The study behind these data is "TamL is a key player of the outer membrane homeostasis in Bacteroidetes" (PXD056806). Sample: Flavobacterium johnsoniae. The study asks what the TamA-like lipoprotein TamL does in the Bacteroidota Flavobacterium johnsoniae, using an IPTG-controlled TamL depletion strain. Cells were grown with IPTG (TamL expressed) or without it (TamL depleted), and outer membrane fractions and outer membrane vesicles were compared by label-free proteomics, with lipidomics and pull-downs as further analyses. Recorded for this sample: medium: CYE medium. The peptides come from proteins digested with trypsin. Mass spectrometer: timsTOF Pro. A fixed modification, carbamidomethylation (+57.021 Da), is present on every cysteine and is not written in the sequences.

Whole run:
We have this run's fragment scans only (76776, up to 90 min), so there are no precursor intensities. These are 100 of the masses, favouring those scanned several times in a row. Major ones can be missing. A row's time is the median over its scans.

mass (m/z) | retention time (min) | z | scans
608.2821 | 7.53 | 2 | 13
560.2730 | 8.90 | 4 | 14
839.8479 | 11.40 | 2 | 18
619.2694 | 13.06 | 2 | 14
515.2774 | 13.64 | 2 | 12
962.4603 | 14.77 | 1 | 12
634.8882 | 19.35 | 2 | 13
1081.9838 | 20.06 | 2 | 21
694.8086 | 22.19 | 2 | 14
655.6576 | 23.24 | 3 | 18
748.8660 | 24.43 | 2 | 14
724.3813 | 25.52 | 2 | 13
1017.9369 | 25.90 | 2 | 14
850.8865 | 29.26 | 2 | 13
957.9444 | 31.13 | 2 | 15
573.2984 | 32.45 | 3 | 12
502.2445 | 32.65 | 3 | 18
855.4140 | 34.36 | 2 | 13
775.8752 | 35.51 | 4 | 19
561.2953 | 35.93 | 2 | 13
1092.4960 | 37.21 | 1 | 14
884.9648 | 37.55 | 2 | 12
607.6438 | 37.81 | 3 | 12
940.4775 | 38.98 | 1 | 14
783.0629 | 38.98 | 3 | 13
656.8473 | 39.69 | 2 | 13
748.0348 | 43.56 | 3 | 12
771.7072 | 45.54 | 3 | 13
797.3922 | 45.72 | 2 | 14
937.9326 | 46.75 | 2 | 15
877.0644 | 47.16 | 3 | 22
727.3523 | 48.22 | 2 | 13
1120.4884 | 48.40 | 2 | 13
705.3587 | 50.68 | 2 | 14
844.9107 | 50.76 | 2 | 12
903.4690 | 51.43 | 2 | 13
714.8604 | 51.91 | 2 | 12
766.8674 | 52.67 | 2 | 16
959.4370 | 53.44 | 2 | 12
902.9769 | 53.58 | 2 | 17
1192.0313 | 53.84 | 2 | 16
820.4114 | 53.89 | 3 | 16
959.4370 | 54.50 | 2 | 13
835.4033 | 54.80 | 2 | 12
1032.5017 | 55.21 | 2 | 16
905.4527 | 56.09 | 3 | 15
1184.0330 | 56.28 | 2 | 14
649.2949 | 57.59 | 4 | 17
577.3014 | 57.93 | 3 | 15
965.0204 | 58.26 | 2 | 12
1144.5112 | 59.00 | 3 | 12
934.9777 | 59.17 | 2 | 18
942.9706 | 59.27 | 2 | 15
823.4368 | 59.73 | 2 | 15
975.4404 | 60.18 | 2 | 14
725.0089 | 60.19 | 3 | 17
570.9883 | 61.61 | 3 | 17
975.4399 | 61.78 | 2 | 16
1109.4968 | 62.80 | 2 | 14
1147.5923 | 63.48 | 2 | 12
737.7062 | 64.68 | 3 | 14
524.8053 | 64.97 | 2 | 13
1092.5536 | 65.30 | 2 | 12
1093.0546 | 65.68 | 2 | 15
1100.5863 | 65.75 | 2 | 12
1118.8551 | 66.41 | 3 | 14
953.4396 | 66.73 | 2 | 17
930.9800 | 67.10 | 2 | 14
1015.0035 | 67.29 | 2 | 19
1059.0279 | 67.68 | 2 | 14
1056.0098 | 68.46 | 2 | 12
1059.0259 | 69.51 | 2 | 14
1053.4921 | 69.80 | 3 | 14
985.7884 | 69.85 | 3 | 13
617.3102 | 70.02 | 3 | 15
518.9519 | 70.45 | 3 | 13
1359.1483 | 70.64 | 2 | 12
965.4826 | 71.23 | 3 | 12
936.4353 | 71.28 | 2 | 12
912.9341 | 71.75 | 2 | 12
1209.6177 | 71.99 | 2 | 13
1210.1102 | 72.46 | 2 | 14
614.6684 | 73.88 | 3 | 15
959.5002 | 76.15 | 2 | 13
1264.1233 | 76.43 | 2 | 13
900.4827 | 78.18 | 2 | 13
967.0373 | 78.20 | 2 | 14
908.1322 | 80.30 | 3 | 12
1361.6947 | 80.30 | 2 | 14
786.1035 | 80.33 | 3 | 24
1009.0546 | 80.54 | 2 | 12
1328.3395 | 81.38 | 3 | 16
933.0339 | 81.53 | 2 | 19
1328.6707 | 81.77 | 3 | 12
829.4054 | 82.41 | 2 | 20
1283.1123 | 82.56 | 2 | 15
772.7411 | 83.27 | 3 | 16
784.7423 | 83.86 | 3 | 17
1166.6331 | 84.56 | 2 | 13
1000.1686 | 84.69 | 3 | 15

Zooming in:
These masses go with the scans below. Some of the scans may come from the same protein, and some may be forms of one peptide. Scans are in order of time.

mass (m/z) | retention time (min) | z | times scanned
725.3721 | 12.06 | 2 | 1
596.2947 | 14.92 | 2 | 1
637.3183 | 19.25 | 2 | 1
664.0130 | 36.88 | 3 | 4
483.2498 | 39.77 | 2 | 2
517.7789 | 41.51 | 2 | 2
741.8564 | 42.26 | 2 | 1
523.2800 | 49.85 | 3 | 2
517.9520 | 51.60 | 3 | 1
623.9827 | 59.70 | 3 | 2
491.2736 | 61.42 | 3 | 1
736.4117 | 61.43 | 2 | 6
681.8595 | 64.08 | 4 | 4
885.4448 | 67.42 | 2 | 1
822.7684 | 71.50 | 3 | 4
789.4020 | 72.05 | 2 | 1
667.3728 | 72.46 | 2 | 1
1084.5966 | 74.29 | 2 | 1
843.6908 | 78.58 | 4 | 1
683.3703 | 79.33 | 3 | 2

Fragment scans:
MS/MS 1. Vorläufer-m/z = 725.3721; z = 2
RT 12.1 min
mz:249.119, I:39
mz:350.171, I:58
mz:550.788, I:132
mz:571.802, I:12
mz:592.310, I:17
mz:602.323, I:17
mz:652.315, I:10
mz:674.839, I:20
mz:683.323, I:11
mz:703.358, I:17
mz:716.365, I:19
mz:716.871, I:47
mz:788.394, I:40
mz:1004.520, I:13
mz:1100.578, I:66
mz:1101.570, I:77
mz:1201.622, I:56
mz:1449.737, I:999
Ranked matches:
- TFTPSKGNAQGVDK (fairly high, 90%)
Identified fragments:
249.119,b2
350.171,b3
550.788,y11 2+
592.310,y12-H2O 2+
652.315,b13 2+
674.839,y13 2+
716.365,precursor-H2O 2+
716.871,precursor-NH3 2+
788.394,y8
1100.578,y11
1201.622,y12
1449.737,precursor

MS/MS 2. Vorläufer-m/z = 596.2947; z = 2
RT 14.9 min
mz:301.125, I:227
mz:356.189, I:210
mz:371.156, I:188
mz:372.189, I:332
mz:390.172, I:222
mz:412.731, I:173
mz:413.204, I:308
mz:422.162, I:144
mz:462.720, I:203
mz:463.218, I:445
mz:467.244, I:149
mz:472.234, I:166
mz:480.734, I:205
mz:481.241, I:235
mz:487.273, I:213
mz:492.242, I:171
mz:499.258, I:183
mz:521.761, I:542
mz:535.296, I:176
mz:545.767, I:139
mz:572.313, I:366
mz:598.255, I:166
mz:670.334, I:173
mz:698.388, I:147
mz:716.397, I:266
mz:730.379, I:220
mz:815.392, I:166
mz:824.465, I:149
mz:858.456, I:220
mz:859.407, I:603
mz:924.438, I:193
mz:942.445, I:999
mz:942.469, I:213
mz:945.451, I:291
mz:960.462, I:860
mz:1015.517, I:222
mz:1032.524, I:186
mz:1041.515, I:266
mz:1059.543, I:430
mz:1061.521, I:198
Ranked matches:
- KNESIGTETVN (high, 98%)
Identified fragments:
372.189,b3
480.734,b9 2+
521.761,b10-NH3 2+
572.313,b5
730.379,b7
859.407,b8
942.445,b9-H2O
960.462,b9
1041.515,b10-H2O
1059.543,b10

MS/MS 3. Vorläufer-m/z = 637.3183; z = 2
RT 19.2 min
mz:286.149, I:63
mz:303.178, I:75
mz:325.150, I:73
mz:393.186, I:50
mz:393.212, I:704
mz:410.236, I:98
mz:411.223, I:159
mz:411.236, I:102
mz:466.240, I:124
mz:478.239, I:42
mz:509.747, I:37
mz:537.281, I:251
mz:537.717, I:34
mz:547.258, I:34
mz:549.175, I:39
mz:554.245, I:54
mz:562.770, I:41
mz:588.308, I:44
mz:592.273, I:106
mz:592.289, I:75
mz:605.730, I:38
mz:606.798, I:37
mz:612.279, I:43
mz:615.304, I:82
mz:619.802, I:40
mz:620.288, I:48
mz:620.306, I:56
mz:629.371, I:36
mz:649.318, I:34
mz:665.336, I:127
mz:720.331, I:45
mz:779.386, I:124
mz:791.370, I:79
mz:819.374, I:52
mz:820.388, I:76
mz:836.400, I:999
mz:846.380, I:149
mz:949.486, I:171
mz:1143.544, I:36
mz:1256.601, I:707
Ranked matches:
- LNN(-nh3)IGNQAYQR (very low, 35%)
- LN(-nh3)NIGNQAYQR (very low, 35%)
These differ only in where the modification sits.
Identified fragments for the first candidate:
286.149,y2-NH3
303.178,y2
325.150,b3
466.240,y3
537.281,y4
592.273,b6-NH3
665.336,y5
720.331,b7-NH3
779.386,y6
791.370,b8-NH3
819.374,y7-NH3
836.400,y7
949.486,y8

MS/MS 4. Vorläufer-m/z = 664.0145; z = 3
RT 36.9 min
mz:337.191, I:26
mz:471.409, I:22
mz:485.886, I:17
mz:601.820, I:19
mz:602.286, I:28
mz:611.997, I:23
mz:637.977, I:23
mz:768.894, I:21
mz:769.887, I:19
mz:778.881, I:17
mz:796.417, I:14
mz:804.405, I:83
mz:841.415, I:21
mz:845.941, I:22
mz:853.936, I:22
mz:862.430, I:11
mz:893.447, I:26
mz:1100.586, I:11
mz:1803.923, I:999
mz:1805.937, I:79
Ranked matches:
- SVPVASTFTPSKGNAQGVDK (fairly high, 90%)
Identified fragments:
601.820,b12 2+
768.894,y15 2+
804.405,y16 2+
853.936,y17 2+
893.447,y18-H2O 2+
1100.586,y11
1803.923,y18

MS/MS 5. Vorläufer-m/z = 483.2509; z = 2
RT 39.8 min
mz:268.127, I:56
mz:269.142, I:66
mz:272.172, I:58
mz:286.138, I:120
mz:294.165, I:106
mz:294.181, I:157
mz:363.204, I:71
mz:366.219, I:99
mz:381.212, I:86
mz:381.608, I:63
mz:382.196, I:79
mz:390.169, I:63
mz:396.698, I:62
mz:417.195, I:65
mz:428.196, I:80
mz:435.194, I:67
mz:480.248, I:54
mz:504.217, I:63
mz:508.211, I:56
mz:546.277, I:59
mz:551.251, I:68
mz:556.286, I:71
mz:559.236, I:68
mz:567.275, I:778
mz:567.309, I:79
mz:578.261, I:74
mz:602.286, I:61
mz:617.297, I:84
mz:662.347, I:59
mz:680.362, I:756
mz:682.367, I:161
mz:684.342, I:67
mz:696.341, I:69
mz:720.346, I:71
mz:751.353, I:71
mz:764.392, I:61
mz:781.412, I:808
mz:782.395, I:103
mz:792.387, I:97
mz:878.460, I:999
Ranked matches:
- SPTISDAFK (high, 99%)
Identified fragments:
268.127,b3-H2O
286.138,b3
294.181,y2
381.212,b4-H2O
382.196,y7-H2O 2+
417.195,int TISD
480.248,y4
567.275,y5
662.347,y6-H2O
680.362,y6
764.392,y7-NH3
781.412,y7
878.460,y8

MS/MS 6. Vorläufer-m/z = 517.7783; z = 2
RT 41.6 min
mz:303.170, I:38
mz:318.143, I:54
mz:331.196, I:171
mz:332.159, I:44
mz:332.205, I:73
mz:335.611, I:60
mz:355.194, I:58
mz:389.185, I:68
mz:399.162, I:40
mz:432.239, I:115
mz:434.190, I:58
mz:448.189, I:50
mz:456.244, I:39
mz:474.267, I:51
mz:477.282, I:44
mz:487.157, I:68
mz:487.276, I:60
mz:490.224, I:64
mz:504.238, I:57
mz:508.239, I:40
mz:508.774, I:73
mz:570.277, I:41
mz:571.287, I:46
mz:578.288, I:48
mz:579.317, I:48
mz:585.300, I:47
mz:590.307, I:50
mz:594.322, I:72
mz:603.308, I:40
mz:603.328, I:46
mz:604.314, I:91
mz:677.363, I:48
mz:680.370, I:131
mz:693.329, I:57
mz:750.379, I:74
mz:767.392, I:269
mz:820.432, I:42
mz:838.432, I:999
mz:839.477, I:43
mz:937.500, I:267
Ranked matches:
- PVASTFTPSK (high, 99%)
Identified fragments:
331.196,y3
355.194,b4
432.239,y4
456.244,b5
508.774,precursor-H2O 2+
579.317,y5
585.300,b6-H2O
603.308,b6
680.370,y6
750.379,y7-NH3
767.392,y7
820.432,y8-H2O
838.432,y8
937.500,y9

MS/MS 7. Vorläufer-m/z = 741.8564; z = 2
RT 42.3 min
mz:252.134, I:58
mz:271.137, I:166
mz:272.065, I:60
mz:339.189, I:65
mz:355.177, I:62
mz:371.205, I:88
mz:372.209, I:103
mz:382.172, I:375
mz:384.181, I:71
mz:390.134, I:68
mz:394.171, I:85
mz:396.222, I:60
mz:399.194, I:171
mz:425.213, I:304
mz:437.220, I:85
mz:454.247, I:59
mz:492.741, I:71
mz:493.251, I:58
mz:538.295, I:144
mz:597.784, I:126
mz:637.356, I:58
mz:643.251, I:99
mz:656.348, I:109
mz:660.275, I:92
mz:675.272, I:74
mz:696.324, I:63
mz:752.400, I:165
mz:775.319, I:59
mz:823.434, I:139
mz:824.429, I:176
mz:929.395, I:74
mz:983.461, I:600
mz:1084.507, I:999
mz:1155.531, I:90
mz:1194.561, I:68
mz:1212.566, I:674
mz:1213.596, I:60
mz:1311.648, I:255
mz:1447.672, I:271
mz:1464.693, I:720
Ranked matches:
- GNVGATCADVISYR (high, 99%)
Identified fragments:
271.137,b3
371.205,a5
382.172,b5-NH3
399.194,b5
425.213,y3
538.295,y4
597.784,y11-H2O 2+
637.356,y5
643.251,b7-NH3
660.275,b7
752.400,y6
823.434,y7
983.461,y8
1084.507,y9
1155.531,y10
1194.561,y11-H2O
1212.566,y11
1311.648,y12

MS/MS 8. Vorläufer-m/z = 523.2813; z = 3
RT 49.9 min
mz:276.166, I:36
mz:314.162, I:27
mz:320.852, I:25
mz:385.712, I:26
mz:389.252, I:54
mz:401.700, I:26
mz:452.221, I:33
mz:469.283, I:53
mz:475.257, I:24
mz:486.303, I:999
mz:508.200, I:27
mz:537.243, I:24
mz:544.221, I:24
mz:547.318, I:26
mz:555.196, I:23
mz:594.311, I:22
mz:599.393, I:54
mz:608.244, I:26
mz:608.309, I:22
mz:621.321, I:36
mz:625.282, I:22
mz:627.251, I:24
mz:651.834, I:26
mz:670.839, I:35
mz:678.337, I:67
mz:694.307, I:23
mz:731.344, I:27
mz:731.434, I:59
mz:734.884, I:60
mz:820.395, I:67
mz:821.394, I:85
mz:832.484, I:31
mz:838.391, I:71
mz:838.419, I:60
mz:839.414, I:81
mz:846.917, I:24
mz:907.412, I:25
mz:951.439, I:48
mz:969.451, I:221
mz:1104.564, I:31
Ranked matches:
- VIGGHGDTTMIPLTR (high, 99%)
Identified fragments:
276.166,y2
389.252,y3
469.283,y4-NH3
486.303,y4
599.393,y5
621.321,y11 2+
678.337,y13 2+
734.884,y14 2+
820.395,b9-H2O
838.419,b9
951.439,b10-H2O
969.451,b10
1104.564,y10

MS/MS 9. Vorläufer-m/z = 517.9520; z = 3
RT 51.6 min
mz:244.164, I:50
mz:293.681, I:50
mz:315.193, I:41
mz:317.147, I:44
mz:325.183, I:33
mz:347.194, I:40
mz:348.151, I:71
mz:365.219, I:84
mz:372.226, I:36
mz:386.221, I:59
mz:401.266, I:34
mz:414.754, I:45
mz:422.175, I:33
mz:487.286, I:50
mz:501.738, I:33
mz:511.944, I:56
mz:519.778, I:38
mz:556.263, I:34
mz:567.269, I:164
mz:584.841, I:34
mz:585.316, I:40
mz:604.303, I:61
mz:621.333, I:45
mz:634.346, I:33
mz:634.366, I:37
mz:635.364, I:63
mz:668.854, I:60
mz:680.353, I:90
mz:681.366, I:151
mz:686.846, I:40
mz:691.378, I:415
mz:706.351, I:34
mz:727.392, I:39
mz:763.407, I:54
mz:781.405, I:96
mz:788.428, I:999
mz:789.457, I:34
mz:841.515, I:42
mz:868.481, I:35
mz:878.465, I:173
Compared with scan 5, the neutral mass is about 586.35 Da heavier. Recurring here: that scan's y5, y6, y7 and y8.
Ranked matches:
- VVKPYSPTISDAFK (fairly high, 85%)
Identified fragments:
348.151,int PYS
365.219,y3
386.221,b7 2+
511.944,precursor-H2O 3+
556.263,y10-NH3 2+
567.269,y5
585.316,b11-H2O 2+
604.303,y11-H2O 2+
621.333,b12-NH3 2+
668.854,y12-NH3 2+
680.353,y6
763.407,y7-H2O
781.405,y7
878.465,y8

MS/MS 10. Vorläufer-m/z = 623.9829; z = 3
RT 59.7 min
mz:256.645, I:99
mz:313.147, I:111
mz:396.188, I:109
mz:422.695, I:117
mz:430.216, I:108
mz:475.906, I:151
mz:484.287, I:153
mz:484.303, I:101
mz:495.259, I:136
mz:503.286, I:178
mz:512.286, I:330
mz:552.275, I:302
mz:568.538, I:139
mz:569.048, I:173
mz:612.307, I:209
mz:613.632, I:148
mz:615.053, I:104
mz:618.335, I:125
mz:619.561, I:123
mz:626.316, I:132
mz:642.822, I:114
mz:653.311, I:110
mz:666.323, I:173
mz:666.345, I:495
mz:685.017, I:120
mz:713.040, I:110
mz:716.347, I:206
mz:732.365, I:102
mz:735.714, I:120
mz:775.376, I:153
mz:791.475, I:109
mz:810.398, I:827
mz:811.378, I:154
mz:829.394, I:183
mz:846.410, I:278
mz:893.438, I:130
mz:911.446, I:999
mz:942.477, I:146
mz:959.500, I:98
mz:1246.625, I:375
Ranked matches:
- LANNVGYNLTGSYLNEK (fairly high, 90%)
Identified fragments:
396.188,b4-NH3
484.287,a5
495.259,b5-NH3
503.286,y4
512.286,b5
552.275,b6-NH3
666.345,y5
732.365,b7
810.398,y7
846.410,b8
893.438,y8-H2O
911.446,y8
942.477,b9-NH3
959.500,b9

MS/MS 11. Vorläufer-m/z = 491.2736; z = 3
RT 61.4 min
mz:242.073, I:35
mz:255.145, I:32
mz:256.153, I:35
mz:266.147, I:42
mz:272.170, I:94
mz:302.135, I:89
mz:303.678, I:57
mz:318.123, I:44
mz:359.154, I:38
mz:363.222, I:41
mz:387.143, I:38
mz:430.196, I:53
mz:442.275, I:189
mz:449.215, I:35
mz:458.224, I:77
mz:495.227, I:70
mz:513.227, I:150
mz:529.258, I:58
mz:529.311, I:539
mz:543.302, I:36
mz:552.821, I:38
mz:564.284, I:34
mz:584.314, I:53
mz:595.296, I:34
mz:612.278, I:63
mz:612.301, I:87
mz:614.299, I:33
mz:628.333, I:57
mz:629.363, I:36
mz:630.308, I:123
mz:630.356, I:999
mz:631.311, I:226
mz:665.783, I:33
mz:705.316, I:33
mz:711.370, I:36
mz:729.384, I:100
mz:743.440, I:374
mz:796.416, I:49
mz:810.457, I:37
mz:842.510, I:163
Ranked matches:
- TAGSDVVVITSGIPR (fairly high, 90%)
Identified fragments:
255.145,y2-NH3
256.153,y5-H2O 2+
272.170,y2
302.135,int SDV
359.154,int GSDV
363.222,y7-H2O 2+
442.275,y4
513.227,b6-H2O
529.311,y5
612.301,b7-H2O
630.308,b7
630.356,y6
711.370,b8-H2O
729.384,b8
743.440,y7
842.510,y8

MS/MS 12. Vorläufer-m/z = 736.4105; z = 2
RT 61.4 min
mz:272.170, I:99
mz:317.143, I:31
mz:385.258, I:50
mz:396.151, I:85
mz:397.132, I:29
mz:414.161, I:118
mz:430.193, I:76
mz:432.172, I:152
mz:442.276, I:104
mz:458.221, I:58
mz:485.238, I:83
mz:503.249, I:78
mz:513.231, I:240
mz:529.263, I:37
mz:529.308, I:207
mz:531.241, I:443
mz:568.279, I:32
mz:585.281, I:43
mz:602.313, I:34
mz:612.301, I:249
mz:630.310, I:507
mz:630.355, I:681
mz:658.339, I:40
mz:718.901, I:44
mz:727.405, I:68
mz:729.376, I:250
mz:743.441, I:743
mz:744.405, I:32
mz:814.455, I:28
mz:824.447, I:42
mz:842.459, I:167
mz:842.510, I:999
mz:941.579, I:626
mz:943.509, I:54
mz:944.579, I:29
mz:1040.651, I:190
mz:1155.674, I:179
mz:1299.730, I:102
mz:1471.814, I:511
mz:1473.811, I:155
The same neutral mass as scan 11, in a different charge state and at about the same time. Recurring here: scan 11's b7, b8, y2, y4, y5, y6, y7 and y8.
Ranked matches:
- TAGSDVVVITSGIPR (high, 99%)
Identified fragments:
272.170,y2
317.143,b4
385.258,y3
414.161,b5-H2O
432.172,b5
442.276,y4
503.249,a6
513.231,b6-H2O
529.308,y5
531.241,b6
602.313,a7
612.301,b7-H2O
630.310,b7
630.355,y6
727.405,precursor-H2O 2+
729.376,b8
743.441,y7
824.447,b9-H2O
842.459,b9
842.510,y8
941.579,y9
943.509,b10
1040.651,y10
1155.674,y11
1299.730,y13
1471.814,precursor

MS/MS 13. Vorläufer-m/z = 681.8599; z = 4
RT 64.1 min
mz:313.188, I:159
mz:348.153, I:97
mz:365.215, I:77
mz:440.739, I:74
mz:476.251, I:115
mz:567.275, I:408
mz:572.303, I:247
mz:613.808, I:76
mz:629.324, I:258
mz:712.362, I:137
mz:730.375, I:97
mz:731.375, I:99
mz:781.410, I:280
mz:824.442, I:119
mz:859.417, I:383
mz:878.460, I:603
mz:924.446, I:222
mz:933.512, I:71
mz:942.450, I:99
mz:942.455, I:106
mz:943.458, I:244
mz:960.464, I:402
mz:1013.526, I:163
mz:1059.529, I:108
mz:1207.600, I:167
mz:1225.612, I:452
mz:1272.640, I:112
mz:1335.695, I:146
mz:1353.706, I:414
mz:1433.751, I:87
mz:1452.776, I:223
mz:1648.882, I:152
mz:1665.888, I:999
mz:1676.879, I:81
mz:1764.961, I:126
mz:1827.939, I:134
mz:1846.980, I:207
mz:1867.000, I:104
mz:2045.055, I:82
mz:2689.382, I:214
Relative to scan 9, the neutral mass is about 1172.58 Da heavier. Shared peaks include scan 9's y3, y5, y7 and y8.
Ranked matches:
- KNESIGTETVNVVKPYSPTISDAFK (high, 99%)
Identified fragments:
313.188,int VNV
348.153,int PYS
365.215,y3
476.251,int KPYS
567.275,y5
572.303,b5
629.324,b6
712.362,b7-H2O
730.375,b7
781.410,y7
824.442,y15-H2O 2+
859.417,b8
878.460,y8
933.512,y17 2+
942.450,b9-H2O
960.464,b9
1059.529,b10
1207.600,y11-H2O
1225.612,y11
1272.640,b12
1335.695,y12-H2O
1353.706,y12
1452.776,y13
1648.882,y15-NH3
1665.888,y15
1764.961,y16
1846.980,b17
2045.055,b19

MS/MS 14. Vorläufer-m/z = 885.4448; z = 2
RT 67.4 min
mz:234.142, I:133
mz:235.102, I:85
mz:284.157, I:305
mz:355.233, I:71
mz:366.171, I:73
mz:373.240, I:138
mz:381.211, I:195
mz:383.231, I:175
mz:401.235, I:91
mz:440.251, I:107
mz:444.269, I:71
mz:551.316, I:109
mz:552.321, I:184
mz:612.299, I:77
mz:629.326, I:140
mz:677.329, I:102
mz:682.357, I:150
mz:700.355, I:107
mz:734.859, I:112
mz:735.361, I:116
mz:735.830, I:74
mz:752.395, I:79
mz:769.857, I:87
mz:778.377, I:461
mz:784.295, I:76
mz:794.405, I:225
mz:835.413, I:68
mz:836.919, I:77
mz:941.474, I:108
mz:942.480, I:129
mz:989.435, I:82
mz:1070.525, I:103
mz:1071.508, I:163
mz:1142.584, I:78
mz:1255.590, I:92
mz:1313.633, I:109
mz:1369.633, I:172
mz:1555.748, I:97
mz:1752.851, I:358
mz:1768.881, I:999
Ranked matches:
- TISVGGNAEFNEGIFSK (high, 99%)
Identified fragments:
234.142,y2
284.157,b3-H2O
381.211,y3
383.231,b4-H2O
401.235,b4
440.251,b5-H2O
551.316,y5
612.299,b7-NH3
629.326,b7
682.357,b8-H2O
700.355,b8
734.859,y14 2+
735.361,y14 2+ isotope
769.857,y15-NH3 2+
778.377,y15 2+
794.405,y7
941.474,y8
1070.525,y9
1255.590,y11
1369.633,y13
1555.748,y15

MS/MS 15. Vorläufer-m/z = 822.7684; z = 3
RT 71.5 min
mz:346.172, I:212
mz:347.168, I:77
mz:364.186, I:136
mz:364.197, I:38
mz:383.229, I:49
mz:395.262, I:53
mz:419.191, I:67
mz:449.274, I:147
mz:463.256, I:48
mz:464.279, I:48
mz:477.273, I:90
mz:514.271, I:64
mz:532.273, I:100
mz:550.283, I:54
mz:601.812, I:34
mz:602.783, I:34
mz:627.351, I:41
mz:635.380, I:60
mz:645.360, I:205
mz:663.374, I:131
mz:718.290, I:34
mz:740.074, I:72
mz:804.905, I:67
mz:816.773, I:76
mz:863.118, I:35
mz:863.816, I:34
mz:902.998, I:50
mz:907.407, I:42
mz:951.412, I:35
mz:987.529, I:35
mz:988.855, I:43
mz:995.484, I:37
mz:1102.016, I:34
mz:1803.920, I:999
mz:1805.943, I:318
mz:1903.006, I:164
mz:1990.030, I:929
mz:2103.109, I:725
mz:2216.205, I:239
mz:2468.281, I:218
Ranked matches:
- YSILSVPVASTFTPSKGNAQGVDK (low, 60%)
Identified fragments:
346.172,b3-H2O
364.186,b3
383.229,int SVPV
449.274,a4
477.273,b4
635.380,a6
645.360,b6-H2O
663.374,b6
816.773,precursor-H2O 3+
1803.920,y18
1903.006,y19
1990.030,y20
2103.109,y21
2216.205,y22

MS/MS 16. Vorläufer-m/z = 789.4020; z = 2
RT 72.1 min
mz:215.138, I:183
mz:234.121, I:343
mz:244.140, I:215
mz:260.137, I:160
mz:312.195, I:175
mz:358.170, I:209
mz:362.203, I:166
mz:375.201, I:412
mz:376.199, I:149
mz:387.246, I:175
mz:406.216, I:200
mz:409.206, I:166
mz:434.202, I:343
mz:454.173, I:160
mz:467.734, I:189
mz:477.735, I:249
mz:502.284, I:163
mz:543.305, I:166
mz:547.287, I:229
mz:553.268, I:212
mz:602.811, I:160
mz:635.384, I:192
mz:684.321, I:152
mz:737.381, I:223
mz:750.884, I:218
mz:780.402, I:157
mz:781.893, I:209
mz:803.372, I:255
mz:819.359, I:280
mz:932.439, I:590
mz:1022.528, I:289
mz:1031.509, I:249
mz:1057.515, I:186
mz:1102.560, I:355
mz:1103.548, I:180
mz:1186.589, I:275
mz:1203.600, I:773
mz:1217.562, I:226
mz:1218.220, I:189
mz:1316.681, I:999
Ranked matches: unidentified

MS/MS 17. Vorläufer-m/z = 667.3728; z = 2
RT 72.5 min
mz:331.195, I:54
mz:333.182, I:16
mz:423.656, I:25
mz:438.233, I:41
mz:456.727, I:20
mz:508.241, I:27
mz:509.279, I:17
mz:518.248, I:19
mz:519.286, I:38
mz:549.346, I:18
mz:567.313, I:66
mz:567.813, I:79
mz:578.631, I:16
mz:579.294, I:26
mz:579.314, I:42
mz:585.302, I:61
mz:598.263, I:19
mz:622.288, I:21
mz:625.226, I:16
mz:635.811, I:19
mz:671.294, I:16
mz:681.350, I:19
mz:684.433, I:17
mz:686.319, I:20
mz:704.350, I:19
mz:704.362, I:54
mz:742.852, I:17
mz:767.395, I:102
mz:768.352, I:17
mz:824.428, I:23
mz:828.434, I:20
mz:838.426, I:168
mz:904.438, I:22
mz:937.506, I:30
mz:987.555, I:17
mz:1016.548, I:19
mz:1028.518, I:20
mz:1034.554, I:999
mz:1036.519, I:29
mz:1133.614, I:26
Compared with scan 6, this peptide measures about 299.19 Da heavier. Shared peaks include scan 6's y3, y5, y7, y8 and y9.
Ranked matches:
- LSVPVASTFTPSK (high, 99%)
Identified fragments:
331.195,y3
549.346,b6-H2O
567.313,y11 2+
567.813,y11 2+ isotope
579.314,y5
767.395,y7
838.426,y8
937.506,y9
1016.548,y10-H2O
1034.554,y10
1133.614,y11

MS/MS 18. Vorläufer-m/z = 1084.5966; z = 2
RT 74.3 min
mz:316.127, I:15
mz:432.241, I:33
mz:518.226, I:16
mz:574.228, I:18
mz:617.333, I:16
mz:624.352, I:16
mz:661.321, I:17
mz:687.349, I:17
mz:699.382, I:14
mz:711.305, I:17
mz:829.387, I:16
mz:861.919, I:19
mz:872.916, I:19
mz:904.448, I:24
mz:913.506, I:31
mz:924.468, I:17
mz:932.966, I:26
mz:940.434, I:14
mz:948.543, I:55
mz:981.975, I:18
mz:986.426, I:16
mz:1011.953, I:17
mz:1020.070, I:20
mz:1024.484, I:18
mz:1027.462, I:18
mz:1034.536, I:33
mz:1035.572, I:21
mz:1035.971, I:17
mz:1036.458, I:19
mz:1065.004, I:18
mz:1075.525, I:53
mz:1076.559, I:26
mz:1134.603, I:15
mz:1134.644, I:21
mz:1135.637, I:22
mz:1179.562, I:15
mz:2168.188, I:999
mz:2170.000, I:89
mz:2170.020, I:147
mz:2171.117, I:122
Ranked matches:
- ETIKYSILSVPVASTFTPSK (fairly high, 90%)
Identified fragments:
432.241,y4
617.333,b5-H2O
948.543,b8
1020.070,y19 2+
1034.536,y10
1035.572,b9
1134.644,b10
2168.188,precursor

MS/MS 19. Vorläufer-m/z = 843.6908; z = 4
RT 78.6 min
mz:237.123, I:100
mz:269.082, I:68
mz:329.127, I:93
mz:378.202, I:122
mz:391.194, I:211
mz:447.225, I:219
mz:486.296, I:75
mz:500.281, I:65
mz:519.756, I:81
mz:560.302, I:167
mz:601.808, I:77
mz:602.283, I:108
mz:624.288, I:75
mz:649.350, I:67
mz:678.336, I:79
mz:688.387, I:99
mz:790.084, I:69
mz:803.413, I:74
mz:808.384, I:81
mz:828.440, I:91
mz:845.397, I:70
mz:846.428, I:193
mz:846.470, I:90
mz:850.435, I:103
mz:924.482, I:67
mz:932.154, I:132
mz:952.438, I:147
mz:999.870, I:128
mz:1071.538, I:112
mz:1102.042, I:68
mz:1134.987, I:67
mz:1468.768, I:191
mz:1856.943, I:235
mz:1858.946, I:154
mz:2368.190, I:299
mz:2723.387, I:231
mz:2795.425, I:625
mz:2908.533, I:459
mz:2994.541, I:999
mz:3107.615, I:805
Ranked matches:
- TYLSLALDKPANDISAMVIGGHGDTTMIPLTR (fairly high, 90%)
Identified fragments:
237.123,a2
378.202,b3
447.225,b4-H2O
486.296,y4
560.302,b5-H2O
649.350,b6
678.336,y13 2+
828.440,b16-H2O 2+
932.154,y27 3+
1468.768,y14
1856.943,y18
2723.387,y26
2994.541,y29
3107.615,y30

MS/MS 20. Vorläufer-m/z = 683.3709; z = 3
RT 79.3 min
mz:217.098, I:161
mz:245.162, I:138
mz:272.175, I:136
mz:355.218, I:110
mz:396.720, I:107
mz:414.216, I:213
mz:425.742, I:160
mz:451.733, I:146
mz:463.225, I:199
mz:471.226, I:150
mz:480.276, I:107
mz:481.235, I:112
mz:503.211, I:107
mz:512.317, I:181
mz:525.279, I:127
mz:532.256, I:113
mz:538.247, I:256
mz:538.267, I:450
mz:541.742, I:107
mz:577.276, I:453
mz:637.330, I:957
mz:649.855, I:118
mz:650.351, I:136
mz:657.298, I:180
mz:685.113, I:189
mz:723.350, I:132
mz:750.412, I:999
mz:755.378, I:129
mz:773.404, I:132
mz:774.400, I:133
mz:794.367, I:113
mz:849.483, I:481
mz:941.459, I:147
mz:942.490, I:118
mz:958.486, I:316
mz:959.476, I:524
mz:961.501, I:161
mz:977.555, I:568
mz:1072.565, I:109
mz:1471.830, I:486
Ranked matches:
- WLNYPVQGLQVLVGGNYK (high, 99%)
Identified fragments:
272.175,a2
414.216,b3
481.235,y4
538.267,y5
577.276,b4
637.330,y6
657.298,b5-NH3
750.412,y7
755.378,b6-H2O
773.404,b6
849.483,y8
941.459,b8-NH3
958.486,b8
977.555,y9
1471.830,y14

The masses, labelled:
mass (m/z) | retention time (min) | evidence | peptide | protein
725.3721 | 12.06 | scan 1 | TFTPSKGNAQGVDK | TonB-dependent receptor (A5FHN6)
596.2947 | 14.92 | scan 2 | KNESIGTETVN | TonB-dependent receptor (A5FHN6)
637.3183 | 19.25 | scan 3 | LNN(-nh3)IGNQAYQR (only a guess) | TonB-dependent receptor (A5FHN6), if the peptide is right
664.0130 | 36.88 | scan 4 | SVPVASTFTPSKGNAQGVDK | TonB-dependent receptor (A5FHN6)
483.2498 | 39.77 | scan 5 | SPTISDAFK | TonB-dependent receptor (A5FHN6)
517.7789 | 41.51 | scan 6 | PVASTFTPSK | TonB-dependent receptor (A5FHN6)
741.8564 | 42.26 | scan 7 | GNVGATCADVISYR | mdh
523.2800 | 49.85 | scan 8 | VIGGHGDTTMIPLTR | mdh
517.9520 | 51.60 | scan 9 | VVKPYSPTISDAFK | TonB-dependent receptor (A5FHN6)
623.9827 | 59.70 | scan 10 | LANNVGYNLTGSYLNEK | TonB-dependent receptor (A5FHN6)
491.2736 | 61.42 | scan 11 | TAGSDVVVITSGIPR | mdh
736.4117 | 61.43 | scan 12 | TAGSDVVVITSGIPR | mdh
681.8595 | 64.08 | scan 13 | KNESIGTETVNVVKPYSPTISDAFK | TonB-dependent receptor (A5FHN6)
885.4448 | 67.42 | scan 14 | TISVGGNAEFNEGIFSK | TonB-dependent receptor (A5FHN6)
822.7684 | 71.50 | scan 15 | YSILSVPVASTFTPSKGNAQGVDK (uncertain) | TonB-dependent receptor (A5FHN6), if the peptide is right
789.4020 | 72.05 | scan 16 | unknown | -
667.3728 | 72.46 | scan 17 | LSVPVASTFTPSK | TonB-dependent receptor (A5FHN6)
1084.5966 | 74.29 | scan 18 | ETIKYSILSVPVASTFTPSK | TonB-dependent receptor (A5FHN6)
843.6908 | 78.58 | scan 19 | TYLSLALDKPANDISAMVIGGHGDTTMIPLTR | mdh
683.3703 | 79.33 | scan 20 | WLNYPVQGLQVLVGGNYK | TonB-dependent receptor (A5FHN6)

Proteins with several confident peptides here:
- Scans 1, 2, 4, 5, 6, 9, 10, 13, 14, 17, 18 and 20: 12 peptides of TonB-dependent receptor (Fjoh_2248, A5FHN6). These scans cover residues 27-51, 67-94, 215-231, 396-412 and 565-582 of its 585 residues. Scans 3 and 15 may belong here too.
- Scans 7, 8, 11, 12 and 19: 4 peptides of Malate dehydrogenase (mdh, A5FHP3). These scans cover residues 9-22, 68-82 and 154-185 of its 311 residues.